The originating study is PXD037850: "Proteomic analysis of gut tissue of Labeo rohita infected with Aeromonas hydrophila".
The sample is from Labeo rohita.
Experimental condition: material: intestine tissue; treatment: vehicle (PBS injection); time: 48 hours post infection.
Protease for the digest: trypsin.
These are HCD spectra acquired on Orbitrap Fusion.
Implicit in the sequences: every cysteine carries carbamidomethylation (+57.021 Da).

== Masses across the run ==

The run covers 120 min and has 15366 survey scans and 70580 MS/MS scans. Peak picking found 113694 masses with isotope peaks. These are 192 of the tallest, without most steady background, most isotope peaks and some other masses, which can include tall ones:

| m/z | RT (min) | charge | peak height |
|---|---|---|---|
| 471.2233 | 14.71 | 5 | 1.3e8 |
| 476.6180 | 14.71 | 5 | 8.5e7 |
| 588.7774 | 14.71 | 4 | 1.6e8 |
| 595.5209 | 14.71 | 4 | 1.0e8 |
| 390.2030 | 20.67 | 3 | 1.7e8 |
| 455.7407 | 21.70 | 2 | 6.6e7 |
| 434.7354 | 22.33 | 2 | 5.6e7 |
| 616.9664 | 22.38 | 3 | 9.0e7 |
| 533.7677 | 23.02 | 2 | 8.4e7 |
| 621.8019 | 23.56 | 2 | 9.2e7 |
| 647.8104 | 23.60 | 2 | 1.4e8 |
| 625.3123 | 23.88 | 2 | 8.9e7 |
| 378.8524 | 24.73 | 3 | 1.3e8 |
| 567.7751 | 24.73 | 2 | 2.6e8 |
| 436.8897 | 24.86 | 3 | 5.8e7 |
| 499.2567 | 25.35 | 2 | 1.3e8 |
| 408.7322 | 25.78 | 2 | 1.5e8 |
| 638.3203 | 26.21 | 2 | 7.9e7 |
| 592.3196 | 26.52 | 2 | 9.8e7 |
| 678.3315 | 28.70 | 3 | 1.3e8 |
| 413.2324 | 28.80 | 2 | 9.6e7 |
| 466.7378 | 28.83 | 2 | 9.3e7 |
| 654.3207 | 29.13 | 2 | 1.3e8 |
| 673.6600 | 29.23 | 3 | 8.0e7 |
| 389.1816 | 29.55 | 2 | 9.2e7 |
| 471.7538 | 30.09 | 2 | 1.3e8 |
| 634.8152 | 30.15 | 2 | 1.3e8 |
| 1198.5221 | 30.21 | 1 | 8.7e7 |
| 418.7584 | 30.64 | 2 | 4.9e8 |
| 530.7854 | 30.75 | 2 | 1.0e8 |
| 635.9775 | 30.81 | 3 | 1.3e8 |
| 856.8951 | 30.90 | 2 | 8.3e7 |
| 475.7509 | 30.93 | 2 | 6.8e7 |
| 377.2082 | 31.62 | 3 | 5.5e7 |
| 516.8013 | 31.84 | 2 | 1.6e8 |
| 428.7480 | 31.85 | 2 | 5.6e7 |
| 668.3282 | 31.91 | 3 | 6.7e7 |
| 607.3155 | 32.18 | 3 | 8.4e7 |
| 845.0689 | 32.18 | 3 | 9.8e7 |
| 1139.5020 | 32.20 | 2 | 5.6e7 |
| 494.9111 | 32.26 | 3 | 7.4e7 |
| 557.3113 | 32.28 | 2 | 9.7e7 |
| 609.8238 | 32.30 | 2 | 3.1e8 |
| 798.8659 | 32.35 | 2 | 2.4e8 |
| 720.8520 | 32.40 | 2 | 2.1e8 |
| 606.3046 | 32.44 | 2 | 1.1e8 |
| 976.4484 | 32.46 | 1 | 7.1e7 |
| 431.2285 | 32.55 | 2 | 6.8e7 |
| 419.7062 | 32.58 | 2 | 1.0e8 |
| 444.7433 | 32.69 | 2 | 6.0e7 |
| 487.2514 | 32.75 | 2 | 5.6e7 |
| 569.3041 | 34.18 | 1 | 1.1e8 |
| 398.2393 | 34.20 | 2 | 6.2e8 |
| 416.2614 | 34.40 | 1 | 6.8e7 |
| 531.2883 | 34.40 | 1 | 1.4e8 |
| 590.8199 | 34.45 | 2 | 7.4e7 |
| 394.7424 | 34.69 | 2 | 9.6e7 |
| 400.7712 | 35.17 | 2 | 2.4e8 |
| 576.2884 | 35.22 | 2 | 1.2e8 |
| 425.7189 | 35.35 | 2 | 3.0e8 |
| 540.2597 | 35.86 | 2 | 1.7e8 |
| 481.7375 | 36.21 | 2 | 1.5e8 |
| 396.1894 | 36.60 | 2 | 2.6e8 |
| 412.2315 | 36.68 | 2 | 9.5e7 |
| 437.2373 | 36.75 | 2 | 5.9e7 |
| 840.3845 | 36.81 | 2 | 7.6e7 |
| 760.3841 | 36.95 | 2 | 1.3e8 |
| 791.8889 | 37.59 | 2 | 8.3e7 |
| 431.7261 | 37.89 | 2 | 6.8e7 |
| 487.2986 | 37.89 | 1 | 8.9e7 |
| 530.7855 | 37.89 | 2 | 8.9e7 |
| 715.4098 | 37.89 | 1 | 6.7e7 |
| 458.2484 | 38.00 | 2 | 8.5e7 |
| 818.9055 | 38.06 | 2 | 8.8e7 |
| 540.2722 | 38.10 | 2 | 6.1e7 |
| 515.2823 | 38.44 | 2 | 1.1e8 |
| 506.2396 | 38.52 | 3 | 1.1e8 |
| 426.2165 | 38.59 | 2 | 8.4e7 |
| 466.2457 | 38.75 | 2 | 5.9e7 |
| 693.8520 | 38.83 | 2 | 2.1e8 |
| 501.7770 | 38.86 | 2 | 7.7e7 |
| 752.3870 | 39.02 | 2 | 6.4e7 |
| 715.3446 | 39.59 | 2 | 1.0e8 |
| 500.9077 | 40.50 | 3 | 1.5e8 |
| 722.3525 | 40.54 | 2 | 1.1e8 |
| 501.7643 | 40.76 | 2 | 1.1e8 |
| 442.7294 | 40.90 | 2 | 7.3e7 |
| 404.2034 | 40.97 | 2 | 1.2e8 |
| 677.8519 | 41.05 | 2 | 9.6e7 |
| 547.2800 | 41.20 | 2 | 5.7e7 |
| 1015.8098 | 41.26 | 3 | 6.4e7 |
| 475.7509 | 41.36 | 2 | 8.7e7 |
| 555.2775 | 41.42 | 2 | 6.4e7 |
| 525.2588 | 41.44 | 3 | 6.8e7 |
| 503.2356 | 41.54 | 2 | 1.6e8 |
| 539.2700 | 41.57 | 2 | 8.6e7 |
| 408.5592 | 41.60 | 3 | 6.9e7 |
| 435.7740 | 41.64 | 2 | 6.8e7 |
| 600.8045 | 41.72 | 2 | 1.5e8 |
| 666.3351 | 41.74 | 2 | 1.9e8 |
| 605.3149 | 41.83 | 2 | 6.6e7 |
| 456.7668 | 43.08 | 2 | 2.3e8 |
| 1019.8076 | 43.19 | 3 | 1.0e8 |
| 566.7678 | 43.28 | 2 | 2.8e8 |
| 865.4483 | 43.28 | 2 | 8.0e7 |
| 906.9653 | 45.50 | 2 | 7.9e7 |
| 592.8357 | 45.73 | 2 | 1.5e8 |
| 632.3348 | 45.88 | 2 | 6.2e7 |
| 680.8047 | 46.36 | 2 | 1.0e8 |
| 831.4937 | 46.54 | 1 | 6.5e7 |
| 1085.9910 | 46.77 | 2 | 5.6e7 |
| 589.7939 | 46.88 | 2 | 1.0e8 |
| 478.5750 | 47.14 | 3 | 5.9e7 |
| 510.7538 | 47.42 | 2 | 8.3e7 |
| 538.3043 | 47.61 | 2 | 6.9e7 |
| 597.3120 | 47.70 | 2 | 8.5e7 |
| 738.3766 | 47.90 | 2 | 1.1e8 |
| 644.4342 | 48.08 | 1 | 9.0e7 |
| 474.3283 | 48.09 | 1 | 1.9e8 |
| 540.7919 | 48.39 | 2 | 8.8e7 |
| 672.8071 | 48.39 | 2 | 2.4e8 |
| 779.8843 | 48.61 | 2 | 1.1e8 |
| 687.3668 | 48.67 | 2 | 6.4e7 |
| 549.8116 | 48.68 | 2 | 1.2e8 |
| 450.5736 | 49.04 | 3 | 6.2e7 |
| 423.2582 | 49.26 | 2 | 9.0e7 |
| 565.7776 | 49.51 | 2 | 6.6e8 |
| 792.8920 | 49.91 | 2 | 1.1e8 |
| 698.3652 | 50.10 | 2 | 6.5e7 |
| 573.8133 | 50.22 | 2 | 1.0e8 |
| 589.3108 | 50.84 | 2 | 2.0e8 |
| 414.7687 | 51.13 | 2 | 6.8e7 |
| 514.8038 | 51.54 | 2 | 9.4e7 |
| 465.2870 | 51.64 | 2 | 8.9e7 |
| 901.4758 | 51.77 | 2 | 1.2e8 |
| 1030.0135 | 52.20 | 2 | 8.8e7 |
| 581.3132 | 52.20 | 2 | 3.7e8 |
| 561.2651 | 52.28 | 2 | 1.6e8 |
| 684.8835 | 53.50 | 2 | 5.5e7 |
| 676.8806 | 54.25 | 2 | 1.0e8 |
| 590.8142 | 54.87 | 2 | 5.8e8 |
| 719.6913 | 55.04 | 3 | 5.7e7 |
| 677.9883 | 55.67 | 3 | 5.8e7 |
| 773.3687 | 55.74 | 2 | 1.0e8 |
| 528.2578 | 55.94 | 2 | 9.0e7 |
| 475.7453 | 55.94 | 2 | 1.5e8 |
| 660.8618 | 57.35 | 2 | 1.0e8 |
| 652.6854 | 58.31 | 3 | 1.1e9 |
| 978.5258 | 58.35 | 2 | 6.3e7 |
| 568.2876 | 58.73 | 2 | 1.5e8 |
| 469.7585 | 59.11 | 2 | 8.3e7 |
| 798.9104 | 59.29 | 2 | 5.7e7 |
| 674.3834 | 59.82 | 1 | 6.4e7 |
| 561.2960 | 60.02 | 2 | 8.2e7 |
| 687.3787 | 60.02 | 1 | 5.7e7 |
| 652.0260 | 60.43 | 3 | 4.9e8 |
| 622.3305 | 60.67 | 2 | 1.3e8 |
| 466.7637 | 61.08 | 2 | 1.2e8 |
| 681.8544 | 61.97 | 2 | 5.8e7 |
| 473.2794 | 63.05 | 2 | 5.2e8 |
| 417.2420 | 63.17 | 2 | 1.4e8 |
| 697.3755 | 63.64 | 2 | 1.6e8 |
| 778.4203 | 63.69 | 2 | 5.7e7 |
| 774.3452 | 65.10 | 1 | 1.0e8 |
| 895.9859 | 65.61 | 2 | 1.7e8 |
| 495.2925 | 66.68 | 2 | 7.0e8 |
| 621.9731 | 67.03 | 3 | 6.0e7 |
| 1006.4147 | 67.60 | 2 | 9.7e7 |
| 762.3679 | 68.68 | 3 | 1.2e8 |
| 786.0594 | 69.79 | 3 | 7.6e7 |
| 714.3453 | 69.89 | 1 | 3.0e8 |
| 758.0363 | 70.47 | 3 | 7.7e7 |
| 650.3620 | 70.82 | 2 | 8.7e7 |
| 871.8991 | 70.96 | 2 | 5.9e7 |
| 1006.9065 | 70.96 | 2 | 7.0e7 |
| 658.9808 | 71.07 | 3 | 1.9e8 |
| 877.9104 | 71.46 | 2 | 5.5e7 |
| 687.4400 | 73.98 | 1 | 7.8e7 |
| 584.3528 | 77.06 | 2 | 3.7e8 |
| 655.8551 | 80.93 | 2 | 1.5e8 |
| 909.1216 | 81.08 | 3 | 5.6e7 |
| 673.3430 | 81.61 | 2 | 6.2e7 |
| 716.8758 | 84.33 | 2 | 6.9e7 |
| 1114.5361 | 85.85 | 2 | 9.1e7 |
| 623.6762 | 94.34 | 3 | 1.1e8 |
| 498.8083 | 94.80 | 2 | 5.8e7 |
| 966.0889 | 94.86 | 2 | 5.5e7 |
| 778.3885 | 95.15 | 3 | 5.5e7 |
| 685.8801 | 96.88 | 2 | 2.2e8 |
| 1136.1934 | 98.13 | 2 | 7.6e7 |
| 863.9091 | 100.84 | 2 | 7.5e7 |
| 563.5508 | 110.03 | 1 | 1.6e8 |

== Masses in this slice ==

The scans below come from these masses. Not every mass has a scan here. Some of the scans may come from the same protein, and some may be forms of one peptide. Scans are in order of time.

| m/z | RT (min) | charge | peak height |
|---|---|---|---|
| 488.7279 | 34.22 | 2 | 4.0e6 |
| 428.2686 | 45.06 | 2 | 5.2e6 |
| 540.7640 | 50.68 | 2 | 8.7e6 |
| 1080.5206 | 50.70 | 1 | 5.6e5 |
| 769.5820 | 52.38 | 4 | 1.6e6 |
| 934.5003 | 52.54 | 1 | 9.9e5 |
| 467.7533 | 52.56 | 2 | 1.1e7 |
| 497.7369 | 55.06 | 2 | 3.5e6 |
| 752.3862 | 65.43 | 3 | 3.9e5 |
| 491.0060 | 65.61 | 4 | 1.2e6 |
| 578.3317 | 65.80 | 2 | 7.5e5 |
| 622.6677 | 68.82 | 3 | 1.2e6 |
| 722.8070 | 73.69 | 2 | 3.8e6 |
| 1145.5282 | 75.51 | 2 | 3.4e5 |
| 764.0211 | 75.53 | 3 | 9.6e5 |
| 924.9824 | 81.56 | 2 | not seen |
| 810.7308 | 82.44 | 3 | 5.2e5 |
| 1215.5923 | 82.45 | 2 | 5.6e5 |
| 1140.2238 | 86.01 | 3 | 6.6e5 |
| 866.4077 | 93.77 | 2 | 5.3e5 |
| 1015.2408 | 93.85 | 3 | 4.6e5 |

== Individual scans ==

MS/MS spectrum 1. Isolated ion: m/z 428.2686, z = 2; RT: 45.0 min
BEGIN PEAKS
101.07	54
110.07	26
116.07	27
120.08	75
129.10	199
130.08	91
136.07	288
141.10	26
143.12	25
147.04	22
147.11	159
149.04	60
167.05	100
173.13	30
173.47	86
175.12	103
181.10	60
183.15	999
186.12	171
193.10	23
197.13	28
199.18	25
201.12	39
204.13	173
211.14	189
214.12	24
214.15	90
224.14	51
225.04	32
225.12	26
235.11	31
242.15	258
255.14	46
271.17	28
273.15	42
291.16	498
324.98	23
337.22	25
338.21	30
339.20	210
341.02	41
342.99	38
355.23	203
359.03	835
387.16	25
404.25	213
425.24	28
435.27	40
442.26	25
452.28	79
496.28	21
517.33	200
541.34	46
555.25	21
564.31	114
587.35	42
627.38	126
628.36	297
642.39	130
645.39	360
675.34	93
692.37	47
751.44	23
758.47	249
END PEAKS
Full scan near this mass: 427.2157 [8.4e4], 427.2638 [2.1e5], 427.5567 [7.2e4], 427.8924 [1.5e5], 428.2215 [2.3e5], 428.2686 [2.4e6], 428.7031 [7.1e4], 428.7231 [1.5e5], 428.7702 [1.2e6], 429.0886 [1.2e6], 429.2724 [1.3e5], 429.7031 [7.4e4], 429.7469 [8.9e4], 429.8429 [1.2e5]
Suggested sequence: PIQLISGK (90%)
From: Alcohol dehydrogenase 1-like protein (ROHU_028014, A0A498M4S7)
What each peak is:
183.15  a(2)
291.16  y(3)
645.39  y(6)
628.36  y(6)-NH3
242.15  IQ internal
758.47  y(7)
404.25  y(4)
339.20  b(3)
355.23  IQL internal
517.33  y(5)
129.10  y(1)-H2O
211.14  b(2)
204.13  y(2)
186.12  y(2)-H2O
147.11  y(1)
627.38  y(6)-H2O
130.08  y(1)-NH3
214.15  IQ-CO internal
452.28  b(4)
101.07  imm Q
273.15  y(3)-H2O
201.12  IS internal
173.13  IS-CO internal
442.26  QLIS internal

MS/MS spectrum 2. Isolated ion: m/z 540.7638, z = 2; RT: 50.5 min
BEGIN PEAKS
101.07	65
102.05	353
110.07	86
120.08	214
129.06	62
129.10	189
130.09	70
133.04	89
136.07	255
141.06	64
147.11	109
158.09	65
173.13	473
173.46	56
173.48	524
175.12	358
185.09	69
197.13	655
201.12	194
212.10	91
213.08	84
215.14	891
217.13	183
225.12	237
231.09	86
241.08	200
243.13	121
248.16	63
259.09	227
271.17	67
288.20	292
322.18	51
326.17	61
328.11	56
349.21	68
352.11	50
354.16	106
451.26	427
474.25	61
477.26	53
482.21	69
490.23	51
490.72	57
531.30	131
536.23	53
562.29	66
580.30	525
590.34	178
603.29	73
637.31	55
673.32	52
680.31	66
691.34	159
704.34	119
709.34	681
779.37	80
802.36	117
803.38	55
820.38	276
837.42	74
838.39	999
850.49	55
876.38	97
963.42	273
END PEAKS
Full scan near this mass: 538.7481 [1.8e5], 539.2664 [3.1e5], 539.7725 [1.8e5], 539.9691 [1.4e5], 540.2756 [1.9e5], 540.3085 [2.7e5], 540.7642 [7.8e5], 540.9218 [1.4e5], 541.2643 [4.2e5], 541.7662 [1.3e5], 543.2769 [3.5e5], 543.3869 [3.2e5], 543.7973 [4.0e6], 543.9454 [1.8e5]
Suggested sequence: ELEEEYLR (99%)
From: Coactosin-like protein (ROHU_022040, A0A498N767)
What each peak is:
838.39  y(6)
215.14  a(2)
709.34  y(5)
580.30  y(4)
451.26  y(3)
175.12  y(1)
102.05  a(1)
288.20  y(2)
820.38  y(6)-H2O
136.07  imm Y
225.12  b(2)-H2O
259.09  EE internal
241.08  EE-H2O internal
691.34  y(5)-H2O
243.13  b(2)
354.16  b(3)-H2O
231.09  EE-CO internal
271.17  y(2)-NH3
562.29  y(4)-H2O
158.09  y(1)-NH3

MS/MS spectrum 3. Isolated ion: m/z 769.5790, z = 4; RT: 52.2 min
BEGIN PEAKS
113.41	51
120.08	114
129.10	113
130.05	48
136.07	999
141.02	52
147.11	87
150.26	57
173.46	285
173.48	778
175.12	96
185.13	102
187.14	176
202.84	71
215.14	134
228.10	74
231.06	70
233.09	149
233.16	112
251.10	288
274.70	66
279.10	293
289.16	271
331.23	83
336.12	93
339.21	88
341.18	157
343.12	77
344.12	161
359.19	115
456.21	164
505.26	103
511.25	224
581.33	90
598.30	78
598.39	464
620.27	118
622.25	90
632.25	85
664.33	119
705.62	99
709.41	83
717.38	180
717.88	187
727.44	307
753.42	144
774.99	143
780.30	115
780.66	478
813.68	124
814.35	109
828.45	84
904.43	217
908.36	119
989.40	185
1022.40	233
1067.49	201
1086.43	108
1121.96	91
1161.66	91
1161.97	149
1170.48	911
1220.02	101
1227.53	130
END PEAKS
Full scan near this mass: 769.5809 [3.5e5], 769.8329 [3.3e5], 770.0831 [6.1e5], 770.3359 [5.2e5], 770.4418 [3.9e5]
Suggested sequence: YDGSTIVPAGHGSDYEEFKNQCTDDNR (99%)
From: Coactosin-like protein (ROHU_022040, A0A498N767)
What each peak is:
136.07  imm Y
1170.48  y(20)^2
780.66  y(20)^3
279.10  b(2)
251.10  a(2)
289.16  y(2)
1022.40  y(8)
904.43  b(9)
989.40  y(16)^2
187.14  TI-CO internal
1161.97  y(20)-NH3^2
215.14  TI internal
813.68  y(21)^3
908.36  y(7)
620.27  y(5)
780.30  y(6)
359.19  GSTI internal
120.08  imm F
1086.43  y(18)^2
1220.02  y(21)^2
705.62  y(17)^3
175.12  y(1)
336.12  b(3)
1121.96  y(19)^2

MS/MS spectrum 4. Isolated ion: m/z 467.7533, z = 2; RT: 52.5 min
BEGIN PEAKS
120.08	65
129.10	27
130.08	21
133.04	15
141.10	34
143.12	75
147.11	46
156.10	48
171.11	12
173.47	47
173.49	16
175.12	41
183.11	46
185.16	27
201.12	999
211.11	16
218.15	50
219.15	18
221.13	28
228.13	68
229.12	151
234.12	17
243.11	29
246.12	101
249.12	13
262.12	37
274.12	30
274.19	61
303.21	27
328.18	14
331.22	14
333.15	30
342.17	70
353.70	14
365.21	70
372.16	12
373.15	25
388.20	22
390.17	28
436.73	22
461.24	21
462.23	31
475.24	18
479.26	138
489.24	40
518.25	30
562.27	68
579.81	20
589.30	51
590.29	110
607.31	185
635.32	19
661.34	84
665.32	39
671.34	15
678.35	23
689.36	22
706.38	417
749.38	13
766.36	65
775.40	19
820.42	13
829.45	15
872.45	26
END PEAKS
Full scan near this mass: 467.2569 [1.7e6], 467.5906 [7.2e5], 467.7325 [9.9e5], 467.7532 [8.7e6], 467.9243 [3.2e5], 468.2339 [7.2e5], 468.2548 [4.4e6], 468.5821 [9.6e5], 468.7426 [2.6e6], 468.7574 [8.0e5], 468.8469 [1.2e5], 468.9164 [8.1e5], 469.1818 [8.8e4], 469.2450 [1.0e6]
Suggested sequence: DIVQNFAK (99%)
From: Coactosin-like protein (ROHU_022040, A0A498N767)
What each peak is:
201.12  a(2)
706.38  y(6)
607.31  y(5)
229.12  b(2)
479.26  y(4)
590.29  y(5)-NH3
342.17  VQN internal
365.21  y(3)
228.13  VQ internal
120.08  imm F
218.15  y(2)
147.11  y(1)
489.24  VQNF internal
262.12  NF internal
462.23  y(4)-NH3
333.15  NFA internal
243.11  QN internal
390.17  QNF internal
129.10  y(1)-H2O
689.36  y(6)-NH3
461.24  y(4)-H2O
130.08  y(1)-NH3
234.12  NF-CO internal
211.11  b(2)-H2O
353.70  y(6)^2
328.18  b(3)

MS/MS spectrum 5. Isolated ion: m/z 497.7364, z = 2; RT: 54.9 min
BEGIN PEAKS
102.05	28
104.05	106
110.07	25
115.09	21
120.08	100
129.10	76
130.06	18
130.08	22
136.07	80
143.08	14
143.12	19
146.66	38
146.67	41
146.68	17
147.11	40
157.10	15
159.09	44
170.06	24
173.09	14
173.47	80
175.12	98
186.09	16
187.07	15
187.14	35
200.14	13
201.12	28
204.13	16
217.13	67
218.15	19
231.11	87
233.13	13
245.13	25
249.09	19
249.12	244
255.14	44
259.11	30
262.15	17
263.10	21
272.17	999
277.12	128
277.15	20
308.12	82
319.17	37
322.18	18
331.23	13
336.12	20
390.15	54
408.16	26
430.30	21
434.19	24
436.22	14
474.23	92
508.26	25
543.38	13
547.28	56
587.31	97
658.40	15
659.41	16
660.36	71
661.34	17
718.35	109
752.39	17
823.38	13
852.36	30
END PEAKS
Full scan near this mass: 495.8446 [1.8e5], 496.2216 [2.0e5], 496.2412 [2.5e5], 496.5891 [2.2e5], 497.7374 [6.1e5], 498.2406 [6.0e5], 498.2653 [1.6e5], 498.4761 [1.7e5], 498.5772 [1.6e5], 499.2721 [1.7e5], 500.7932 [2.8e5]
Suggested sequence: EFMISDPR (99%)
From: Coactosin-like protein (ROHU_022040, A0A498N767)
What each peak is:
272.17  y(2)
249.12  a(2)
277.12  b(2)
718.35  y(6)
104.05  imm M
120.08  imm F
175.12  y(1)
587.31  y(5)
474.23  y(4)
217.13  MI-CO internal
390.15  b(3)-H2O
255.14  y(2)-NH3
259.11  b(2)-H2O
201.12  IS internal
102.05  a(1)
408.16  b(3)
245.13  MI internal

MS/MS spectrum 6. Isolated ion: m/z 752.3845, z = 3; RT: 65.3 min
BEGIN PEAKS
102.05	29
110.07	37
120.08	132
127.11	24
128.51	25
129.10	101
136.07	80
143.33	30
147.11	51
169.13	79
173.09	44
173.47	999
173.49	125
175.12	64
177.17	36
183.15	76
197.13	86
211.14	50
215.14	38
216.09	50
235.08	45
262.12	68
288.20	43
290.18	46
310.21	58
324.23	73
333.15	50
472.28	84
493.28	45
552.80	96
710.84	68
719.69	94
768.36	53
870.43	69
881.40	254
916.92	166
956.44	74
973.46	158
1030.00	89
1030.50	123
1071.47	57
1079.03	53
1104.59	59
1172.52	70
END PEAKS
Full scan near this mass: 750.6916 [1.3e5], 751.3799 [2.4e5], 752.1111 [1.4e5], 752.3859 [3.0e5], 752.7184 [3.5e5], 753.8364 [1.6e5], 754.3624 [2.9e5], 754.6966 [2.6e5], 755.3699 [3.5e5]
Suggested sequence: VPLLAPEDTREDLIENESSK (90%)
From: Protein arginine N-methyltransferase 5 (ROHU_013458, A0A498NGI1)
What each peak is:
881.40  y(15)^2
916.92  y(16)^2
973.46  y(17)^2
1030.50  y(18)^2 13C
129.10  y(1)-H2O
1030.00  y(18)^2
197.13  b(2)
169.13  a(2)
324.23  PLL internal
710.84  y(12)^2
310.21  b(3)
768.36  y(13)^2
147.11  y(1)
102.05  imm E

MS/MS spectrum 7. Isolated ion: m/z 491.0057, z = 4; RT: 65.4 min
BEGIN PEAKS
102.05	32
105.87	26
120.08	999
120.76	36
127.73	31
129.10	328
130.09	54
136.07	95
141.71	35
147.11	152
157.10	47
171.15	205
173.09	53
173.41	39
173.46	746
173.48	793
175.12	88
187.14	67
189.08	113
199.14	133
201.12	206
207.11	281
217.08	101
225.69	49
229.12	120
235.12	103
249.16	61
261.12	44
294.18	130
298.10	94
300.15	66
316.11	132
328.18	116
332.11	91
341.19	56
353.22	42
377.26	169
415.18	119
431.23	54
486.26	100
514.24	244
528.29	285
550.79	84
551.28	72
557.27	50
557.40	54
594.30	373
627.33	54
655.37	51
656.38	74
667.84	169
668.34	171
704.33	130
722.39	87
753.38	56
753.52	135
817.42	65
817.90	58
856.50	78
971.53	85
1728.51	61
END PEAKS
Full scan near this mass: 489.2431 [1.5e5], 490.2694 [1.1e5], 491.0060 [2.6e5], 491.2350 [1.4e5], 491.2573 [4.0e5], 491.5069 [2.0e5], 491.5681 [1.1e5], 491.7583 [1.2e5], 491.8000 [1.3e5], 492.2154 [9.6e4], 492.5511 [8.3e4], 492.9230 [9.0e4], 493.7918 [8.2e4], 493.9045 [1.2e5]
Suggested sequence: VVEADIFSEDSLKPHFK (99%)
From: Flavin reductase (NADPH)-like protein (ROHU_023382, A0A498MS32)
What each peak is:
120.08  imm F
594.30  y(10)^2
129.10  y(1)-H2O
528.29  y(4)
514.24  b(5)
171.15  a(2)
668.34  y(11)^2 13C
667.84  y(11)^2
147.11  y(1)
199.14  b(2)
316.11  EAD internal
294.18  y(2)
415.18  VEAD internal
328.18  b(3)
486.26  y(8)^2
298.10  EAD-H2O internal
332.11  SED internal
971.53  y(8)
550.79  y(9)^2
856.50  y(7)
656.38  y(5)
300.15  VEA internal
130.09  y(1)-NH3
627.33  b(6)
431.23  y(3)
102.05  imm E

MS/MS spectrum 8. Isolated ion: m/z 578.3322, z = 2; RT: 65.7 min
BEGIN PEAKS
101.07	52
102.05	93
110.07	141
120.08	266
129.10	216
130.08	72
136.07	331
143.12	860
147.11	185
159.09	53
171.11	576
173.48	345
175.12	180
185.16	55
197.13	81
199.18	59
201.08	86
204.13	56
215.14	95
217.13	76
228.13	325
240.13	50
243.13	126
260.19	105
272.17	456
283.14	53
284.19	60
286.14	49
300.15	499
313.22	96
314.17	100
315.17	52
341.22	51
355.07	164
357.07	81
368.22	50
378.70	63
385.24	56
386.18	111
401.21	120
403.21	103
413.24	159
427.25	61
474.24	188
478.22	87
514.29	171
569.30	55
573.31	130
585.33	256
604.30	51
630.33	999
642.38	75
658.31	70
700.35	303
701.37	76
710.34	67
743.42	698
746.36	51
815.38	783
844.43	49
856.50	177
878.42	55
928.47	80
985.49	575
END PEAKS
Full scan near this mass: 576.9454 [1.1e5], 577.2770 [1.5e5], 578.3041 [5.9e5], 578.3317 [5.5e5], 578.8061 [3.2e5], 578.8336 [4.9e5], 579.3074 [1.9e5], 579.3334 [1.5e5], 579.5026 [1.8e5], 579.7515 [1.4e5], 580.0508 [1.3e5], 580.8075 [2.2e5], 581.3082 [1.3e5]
Suggested sequence: VAEILGVAPMR (99%)
From: NADH dehydrogenase [ubiquinone] flavoprotein 2, mitochondrial (H4Q32_004584, A0ABQ8MZE7)
What each peak is:
630.33  y(6)
143.12  a(2)
743.42  y(7)
171.11  b(2)
300.15  b(3)
228.13  GVA internal
474.24  y(4)
175.12  y(1)
856.50  y(8)
413.24  b(4)
573.31  y(5)
386.18  y(3)-NH3
403.21  y(3)
314.17  AEI internal
102.05  imm E
427.25  AEIL internal
284.19  ILG internal
341.22  LGVA internal

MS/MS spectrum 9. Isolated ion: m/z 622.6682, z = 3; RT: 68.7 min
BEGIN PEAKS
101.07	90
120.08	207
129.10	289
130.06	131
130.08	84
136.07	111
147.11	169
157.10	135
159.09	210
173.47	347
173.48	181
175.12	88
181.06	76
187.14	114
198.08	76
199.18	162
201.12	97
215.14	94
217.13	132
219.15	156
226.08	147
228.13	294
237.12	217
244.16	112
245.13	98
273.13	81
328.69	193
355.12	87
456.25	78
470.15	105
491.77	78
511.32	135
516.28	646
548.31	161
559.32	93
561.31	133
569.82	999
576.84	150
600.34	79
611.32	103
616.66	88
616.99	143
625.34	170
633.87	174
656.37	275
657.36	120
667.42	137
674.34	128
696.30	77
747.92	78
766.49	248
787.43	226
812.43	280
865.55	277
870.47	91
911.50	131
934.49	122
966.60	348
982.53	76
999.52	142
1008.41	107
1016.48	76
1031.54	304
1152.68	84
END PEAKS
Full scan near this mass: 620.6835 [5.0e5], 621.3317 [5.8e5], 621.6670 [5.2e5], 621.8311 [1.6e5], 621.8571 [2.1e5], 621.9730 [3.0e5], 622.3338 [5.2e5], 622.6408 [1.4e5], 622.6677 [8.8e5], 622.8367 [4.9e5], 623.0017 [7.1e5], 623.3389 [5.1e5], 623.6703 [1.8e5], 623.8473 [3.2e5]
Suggested sequence: QNEDINWTVVRPPGLK (99%)
From: Flavin reductase (NADPH)-like protein (ROHU_023382, A0A498MS32)
What each peak is:
966.60  y(9)
129.10  y(1)-H2O
812.43  y(14)^2
865.55  y(8)
766.49  y(7)
159.09  imm W
633.87  y(11)^2
625.34  y(11)-NH3^2
147.11  y(1)
576.84  y(10)^2
226.08  b(2)-NH3
616.99  prec-NH3^3
667.42  y(6)
511.32  y(5)
470.15  b(4)-NH3
101.07  a(1)
616.66  prec-H2O^3
355.12  b(3)-NH3
1152.68  y(10)
130.08  y(1)-NH3
747.92  y(13)^2
696.30  b(6)-H2O

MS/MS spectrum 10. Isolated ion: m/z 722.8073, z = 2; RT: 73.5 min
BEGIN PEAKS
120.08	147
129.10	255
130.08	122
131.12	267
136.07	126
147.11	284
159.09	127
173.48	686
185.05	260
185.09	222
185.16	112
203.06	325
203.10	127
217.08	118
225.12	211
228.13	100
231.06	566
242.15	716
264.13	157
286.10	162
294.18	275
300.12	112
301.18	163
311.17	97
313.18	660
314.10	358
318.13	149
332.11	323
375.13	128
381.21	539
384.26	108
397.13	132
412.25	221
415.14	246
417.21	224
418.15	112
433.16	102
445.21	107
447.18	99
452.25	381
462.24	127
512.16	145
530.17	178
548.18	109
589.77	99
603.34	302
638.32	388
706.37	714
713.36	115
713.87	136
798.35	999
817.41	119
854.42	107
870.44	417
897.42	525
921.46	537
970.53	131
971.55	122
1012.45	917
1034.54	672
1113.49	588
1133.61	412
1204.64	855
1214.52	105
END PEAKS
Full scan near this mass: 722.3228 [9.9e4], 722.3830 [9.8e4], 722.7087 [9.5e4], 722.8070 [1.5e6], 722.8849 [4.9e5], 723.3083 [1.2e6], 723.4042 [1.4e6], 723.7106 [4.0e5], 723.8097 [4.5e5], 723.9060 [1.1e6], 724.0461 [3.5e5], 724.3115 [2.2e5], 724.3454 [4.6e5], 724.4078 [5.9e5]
Suggested sequence: DDTTDVCWASFK (99%)
From: Coactosin-like protein (ROHU_022040, A0A498N767)
What each peak is:
798.35  y(6)
1012.45  y(8)
1113.49  y(9)
231.06  b(2)
381.21  y(3)
897.42  y(7)
638.32  y(5)
452.25  y(4)
314.10  b(3)-H2O
203.06  a(2)
332.11  b(3)
147.11  y(1)
294.18  y(2)
129.10  y(1)-H2O
415.14  b(4)-H2O
185.09  TT-H2O internal
530.17  b(5)-H2O
318.13  DTT internal
120.08  imm F
375.13  DVC internal
159.09  imm W
203.10  TT internal
130.08  y(1)-NH3
217.08  DT internal
300.12  DTT-H2O internal
418.15  CWA internal
548.18  b(5)
433.16  b(4)
Another precursor seems to contribute: LQAVLSQPFSDLK [z=2] - b(2) 242.15, b(3) 313.18, b(4) 412.25, y(6) 706.37, y(8) 921.46, y(9) 1034.54, y(10) 1133.61, y(11) 1204.64

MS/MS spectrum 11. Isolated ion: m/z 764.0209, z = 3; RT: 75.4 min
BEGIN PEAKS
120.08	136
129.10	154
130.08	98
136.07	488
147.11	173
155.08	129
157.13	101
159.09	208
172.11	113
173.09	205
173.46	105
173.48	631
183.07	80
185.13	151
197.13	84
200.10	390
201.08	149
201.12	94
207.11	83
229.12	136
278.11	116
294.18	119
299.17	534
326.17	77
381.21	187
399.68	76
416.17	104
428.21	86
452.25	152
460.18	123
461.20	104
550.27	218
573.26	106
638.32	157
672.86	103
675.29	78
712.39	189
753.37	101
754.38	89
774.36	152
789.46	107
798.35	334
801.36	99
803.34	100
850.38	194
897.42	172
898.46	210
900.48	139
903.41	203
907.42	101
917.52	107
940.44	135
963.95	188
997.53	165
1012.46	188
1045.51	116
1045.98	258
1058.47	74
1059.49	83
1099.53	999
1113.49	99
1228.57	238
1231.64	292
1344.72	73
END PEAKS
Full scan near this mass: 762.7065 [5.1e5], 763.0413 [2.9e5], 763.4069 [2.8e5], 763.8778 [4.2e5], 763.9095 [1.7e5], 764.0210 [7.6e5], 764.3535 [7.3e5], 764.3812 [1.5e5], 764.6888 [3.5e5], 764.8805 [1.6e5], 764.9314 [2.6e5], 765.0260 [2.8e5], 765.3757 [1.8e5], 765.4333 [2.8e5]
Relative to scan 10, this peptide measures about 845.44 Da heavier. Shared peaks include scan 10's y(1), y(2), y(3), y(4), y(5), y(6), y(7) and y(9).
Suggested sequence: EAYNLVRDDTTDVCWASFK (99%)
From: Coactosin-like protein (ROHU_022040, A0A498N767)
What each peak is:
136.07  imm Y
798.35  y(6)
159.09  imm W
173.09  a(2)
850.38  y(14)^2
963.95  y(16)^2
381.21  y(3)
147.11  y(1)
897.42  y(7)
638.32  y(5)
129.10  y(1)-H2O
452.25  y(4)
201.08  b(2)
120.08  imm F
460.18  b(4)-H2O
294.18  y(2)
573.26  b(5)-H2O
1113.49  y(9)
130.08  y(1)-NH3
183.07  b(2)-H2O
399.68  y(6)^2
1058.47  b(9)-H2O

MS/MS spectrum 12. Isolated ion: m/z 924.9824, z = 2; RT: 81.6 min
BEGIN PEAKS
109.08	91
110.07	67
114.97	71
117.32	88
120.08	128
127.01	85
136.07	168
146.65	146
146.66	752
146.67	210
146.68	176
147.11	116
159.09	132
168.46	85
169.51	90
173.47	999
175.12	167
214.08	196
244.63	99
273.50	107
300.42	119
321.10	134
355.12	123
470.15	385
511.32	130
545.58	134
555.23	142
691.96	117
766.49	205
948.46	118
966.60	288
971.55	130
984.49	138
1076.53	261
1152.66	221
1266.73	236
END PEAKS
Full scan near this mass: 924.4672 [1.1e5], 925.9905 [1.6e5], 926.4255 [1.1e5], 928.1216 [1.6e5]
Compared with scan 9, this peptide measures about 17.03 Da lighter. Recurring here: scan 9's y(1), y(5), y(7), y(9) and y(10).
Suggested sequence: [Gln->pyro-Glu]-QNEDINWTVVRPPGLK (90%)
From: Flavin reductase (NADPH)-like protein (ROHU_023382, A0A498MS32)
What each peak is:
470.15  b(4)
966.60  y(9)
1266.73  y(11)
1152.66  y(10)
766.49  y(7)
159.09  imm W
511.32  y(5)
355.12  b(3)
147.11  y(1)

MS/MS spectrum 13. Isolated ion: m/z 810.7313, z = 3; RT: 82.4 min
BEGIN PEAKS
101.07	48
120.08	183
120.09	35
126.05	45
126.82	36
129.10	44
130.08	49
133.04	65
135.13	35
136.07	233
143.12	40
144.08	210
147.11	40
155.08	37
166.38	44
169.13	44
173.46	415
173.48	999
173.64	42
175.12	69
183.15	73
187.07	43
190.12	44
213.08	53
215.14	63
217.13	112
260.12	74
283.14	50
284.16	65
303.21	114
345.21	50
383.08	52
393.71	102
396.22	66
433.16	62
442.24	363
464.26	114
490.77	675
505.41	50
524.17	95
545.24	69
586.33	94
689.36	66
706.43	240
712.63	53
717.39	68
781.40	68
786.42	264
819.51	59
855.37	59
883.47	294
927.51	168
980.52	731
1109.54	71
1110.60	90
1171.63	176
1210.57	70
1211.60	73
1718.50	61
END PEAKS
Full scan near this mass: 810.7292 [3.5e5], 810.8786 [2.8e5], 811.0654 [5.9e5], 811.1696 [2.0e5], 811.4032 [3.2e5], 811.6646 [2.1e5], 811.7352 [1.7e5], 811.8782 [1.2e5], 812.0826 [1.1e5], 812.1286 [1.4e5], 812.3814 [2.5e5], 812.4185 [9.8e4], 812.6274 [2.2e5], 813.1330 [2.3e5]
Suggested sequence: FSCEPAGGLTSLTEPPPGPGFGVR (90%)
From: NADH dehydrogenase [ubiquinone] flavoprotein 2, mitochondrial (H4Q32_004584, A0ABQ8MZE7)
What each peak is:
980.52  y(10)
490.77  y(10)^2
442.24  y(9)^2
883.47  y(9)
786.42  y(8)
120.08  imm F
393.71  y(8)^2
524.17  b(4)
175.12  y(1)
689.36  y(7)
133.04  imm C(cam)
283.14  PAGG internal

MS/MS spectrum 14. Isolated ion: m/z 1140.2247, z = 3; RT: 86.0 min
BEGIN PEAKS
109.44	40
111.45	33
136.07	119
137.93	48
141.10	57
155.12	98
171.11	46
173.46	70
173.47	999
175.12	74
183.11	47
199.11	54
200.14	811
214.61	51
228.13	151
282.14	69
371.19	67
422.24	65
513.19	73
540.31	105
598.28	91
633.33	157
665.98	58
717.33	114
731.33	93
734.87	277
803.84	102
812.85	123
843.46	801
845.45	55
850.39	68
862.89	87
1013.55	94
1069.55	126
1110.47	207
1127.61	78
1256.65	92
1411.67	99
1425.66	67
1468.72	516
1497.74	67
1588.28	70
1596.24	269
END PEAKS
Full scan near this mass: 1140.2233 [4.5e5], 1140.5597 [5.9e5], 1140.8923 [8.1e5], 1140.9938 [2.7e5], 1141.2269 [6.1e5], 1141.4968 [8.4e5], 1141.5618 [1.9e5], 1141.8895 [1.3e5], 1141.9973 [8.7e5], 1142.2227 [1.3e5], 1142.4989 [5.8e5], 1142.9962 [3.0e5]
Suggested sequence: NIPTTANEFLTHEGYYVPDENGLPIGQSVSR (90%)
From: Flavin reductase (NADPH)-like protein (ROHU_023382, A0A498MS32)
What each peak is:
200.14  a(2)
843.46  y(8)
1468.72  b(13)
734.87  b(13)^2
1596.24  y(29)^2
633.33  y(6)
228.13  b(2)
136.07  imm Y
1013.55  y(10)
1256.65  y(12)
1127.61  y(11)
175.12  y(1)
513.19  EGYY internal
422.24  y(8)^2
199.11  PT internal
171.11  GL internal

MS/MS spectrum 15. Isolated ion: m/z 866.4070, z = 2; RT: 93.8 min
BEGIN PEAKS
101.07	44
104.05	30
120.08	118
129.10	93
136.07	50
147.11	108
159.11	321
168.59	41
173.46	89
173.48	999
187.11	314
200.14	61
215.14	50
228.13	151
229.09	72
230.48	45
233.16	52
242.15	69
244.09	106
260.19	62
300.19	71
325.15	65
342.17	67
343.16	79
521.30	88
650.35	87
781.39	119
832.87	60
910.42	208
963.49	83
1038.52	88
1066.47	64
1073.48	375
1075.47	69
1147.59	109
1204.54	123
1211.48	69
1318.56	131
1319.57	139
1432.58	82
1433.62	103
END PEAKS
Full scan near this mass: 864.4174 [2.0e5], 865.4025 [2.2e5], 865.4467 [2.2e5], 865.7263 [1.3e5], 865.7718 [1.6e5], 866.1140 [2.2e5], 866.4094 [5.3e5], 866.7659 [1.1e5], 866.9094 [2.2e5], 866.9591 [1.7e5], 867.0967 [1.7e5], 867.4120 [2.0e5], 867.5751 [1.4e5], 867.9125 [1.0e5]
Suggested sequence: SVLNNMYEMENFLK (99%)
From: Flavin reductase (NADPH)-like protein (ROHU_023382, A0A498MS32)
What each peak is:
1073.48  y(8)
159.11  a(2)
187.11  b(2)
910.42  y(7)
228.13  LN internal
1319.57  y(10) 13C
1318.56  y(10)
1204.54  y(9)
781.39  y(6)
120.08  imm F
147.11  y(1)
244.09  EN internal
129.10  y(1)-H2O
521.30  y(4)
650.35  y(5)
229.09  NN internal
300.19  b(3)
1211.48  b(10)
342.17  LNN internal
260.19  y(2)
200.14  LN-CO internal
136.07  imm Y
104.05  imm M

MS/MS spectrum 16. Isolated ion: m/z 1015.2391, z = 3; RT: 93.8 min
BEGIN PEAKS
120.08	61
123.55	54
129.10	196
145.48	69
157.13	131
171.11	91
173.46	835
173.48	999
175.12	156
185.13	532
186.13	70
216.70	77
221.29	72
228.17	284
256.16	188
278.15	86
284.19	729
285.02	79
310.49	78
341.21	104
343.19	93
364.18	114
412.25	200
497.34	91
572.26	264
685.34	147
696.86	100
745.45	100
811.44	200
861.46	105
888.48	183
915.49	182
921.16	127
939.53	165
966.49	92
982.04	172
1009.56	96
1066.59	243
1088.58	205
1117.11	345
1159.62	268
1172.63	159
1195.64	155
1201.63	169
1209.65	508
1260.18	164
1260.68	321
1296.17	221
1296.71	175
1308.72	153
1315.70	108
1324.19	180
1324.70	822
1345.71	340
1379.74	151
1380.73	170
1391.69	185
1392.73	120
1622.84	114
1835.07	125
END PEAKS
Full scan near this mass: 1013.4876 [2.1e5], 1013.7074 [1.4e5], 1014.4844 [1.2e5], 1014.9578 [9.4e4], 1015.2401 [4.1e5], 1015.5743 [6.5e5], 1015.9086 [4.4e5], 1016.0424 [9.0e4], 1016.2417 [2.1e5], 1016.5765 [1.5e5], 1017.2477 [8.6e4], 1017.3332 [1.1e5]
Suggested sequence: IAVLGATGQTGLQLVNQALQQGHSVTAIVR (90%)
From: Flavin reductase (NADPH)-like protein (ROHU_023382, A0A498MS32)
What each peak is:
284.19  b(3)
185.13  b(2)
1209.65  y(23)^2
1117.11  y(21)^2
1260.68  y(24)^2 13C
1066.59  y(20)^2
412.25  GLQL internal
811.44  y(15)^2
1324.19  y(26)^2
1380.73  y(27)^2
939.53  y(9)
1260.18  y(24)^2
1172.63  y(22)-NH3^2
175.12  y(1)
1195.64  y(11)
1308.72  y(12)
1379.74  y(13)
157.13  a(2)
1315.70  y(26)-NH3^2
341.21  QLV internal
745.45  y(7)
1009.56  prec-NH3^3
343.19  LGAT internal

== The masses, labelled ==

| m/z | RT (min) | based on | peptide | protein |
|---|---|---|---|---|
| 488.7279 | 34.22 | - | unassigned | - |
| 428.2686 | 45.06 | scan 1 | PIQLISGK | Alcohol dehydrogenase 1-like protein (A0A498M4S7) |
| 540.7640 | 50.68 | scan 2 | ELEEEYLR | Coactosin-like protein (A0A498N767) |
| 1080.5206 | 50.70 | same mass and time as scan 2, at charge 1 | ELEEEYLR | Coactosin-like protein (A0A498N767) |
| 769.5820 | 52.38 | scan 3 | YDGSTIVPAGHGSDYEEFKNQCTDDNR | Coactosin-like protein (A0A498N767) |
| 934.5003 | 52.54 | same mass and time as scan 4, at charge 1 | DIVQNFAK | Coactosin-like protein (A0A498N767) |
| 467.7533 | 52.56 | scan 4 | DIVQNFAK | Coactosin-like protein (A0A498N767) |
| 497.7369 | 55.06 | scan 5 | EFMISDPR | Coactosin-like protein (A0A498N767) |
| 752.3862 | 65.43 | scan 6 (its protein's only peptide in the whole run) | VPLLAPEDTREDLIENESSK | Protein arginine N-methyltransferase 5 (A0A498NGI1) (rests on one peptide) |
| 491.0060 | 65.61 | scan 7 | VVEADIFSEDSLKPHFK | Flavin reductase (NADPH)-like protein (A0A498MS32) |
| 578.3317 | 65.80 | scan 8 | VAEILGVAPMR | NADH dehydrogenase [ubiquinone] flavoprotein 2, mitochondrial (A0ABQ8MZE7) |
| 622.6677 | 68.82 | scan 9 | QNEDINWTVVRPPGLK | Flavin reductase (NADPH)-like protein (A0A498MS32) |
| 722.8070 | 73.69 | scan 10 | DDTTDVCWASFK | Coactosin-like protein (A0A498N767) |
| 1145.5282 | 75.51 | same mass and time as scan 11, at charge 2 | EAYNLVRDDTTDVCWASFK | Coactosin-like protein (A0A498N767) |
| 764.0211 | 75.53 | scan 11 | EAYNLVRDDTTDVCWASFK | Coactosin-like protein (A0A498N767) |
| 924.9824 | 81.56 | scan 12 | [Gln->pyro-Glu]-QNEDINWTVVRPPGLK | Flavin reductase (NADPH)-like protein (A0A498MS32) |
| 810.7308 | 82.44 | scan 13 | FSCEPAGGLTSLTEPPPGPGFGVR | NADH dehydrogenase [ubiquinone] flavoprotein 2, mitochondrial (A0ABQ8MZE7) |
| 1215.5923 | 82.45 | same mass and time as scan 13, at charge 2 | FSCEPAGGLTSLTEPPPGPGFGVR | NADH dehydrogenase [ubiquinone] flavoprotein 2, mitochondrial (A0ABQ8MZE7) |
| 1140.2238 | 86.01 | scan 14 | NIPTTANEFLTHEGYYVPDENGLPIGQSVSR | Flavin reductase (NADPH)-like protein (A0A498MS32) |
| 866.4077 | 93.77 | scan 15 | SVLNNMYEMENFLK | Flavin reductase (NADPH)-like protein (A0A498MS32) |
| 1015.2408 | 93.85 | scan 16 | IAVLGATGQTGLQLVNQALQQGHSVTAIVR | Flavin reductase (NADPH)-like protein (A0A498MS32) |

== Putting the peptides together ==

- Scans 2, 3, 4, 5, 10 and 11: 6 peptides of Coactosin-like protein (ROHU_022040, A0A498N767). These scans cover residues 12-57 and 103-126 of its 142 residues.
- Scans 7, 9, 12, 14, 15 and 16: 5 peptides of Flavin reductase (NADPH)-like protein (ROHU_023382, A0A498MS32). These scans cover residues 3-32, 46-62 and 133-193 of its 219 residues.
- Scans 8 and 13: 2 peptides of NADH dehydrogenase [ubiquinone] flavoprotein 2, mitochondrial (H4Q32_004584, A0ABQ8MZE7). These scans cover residues 57-67 and 176-199 of its 202 residues.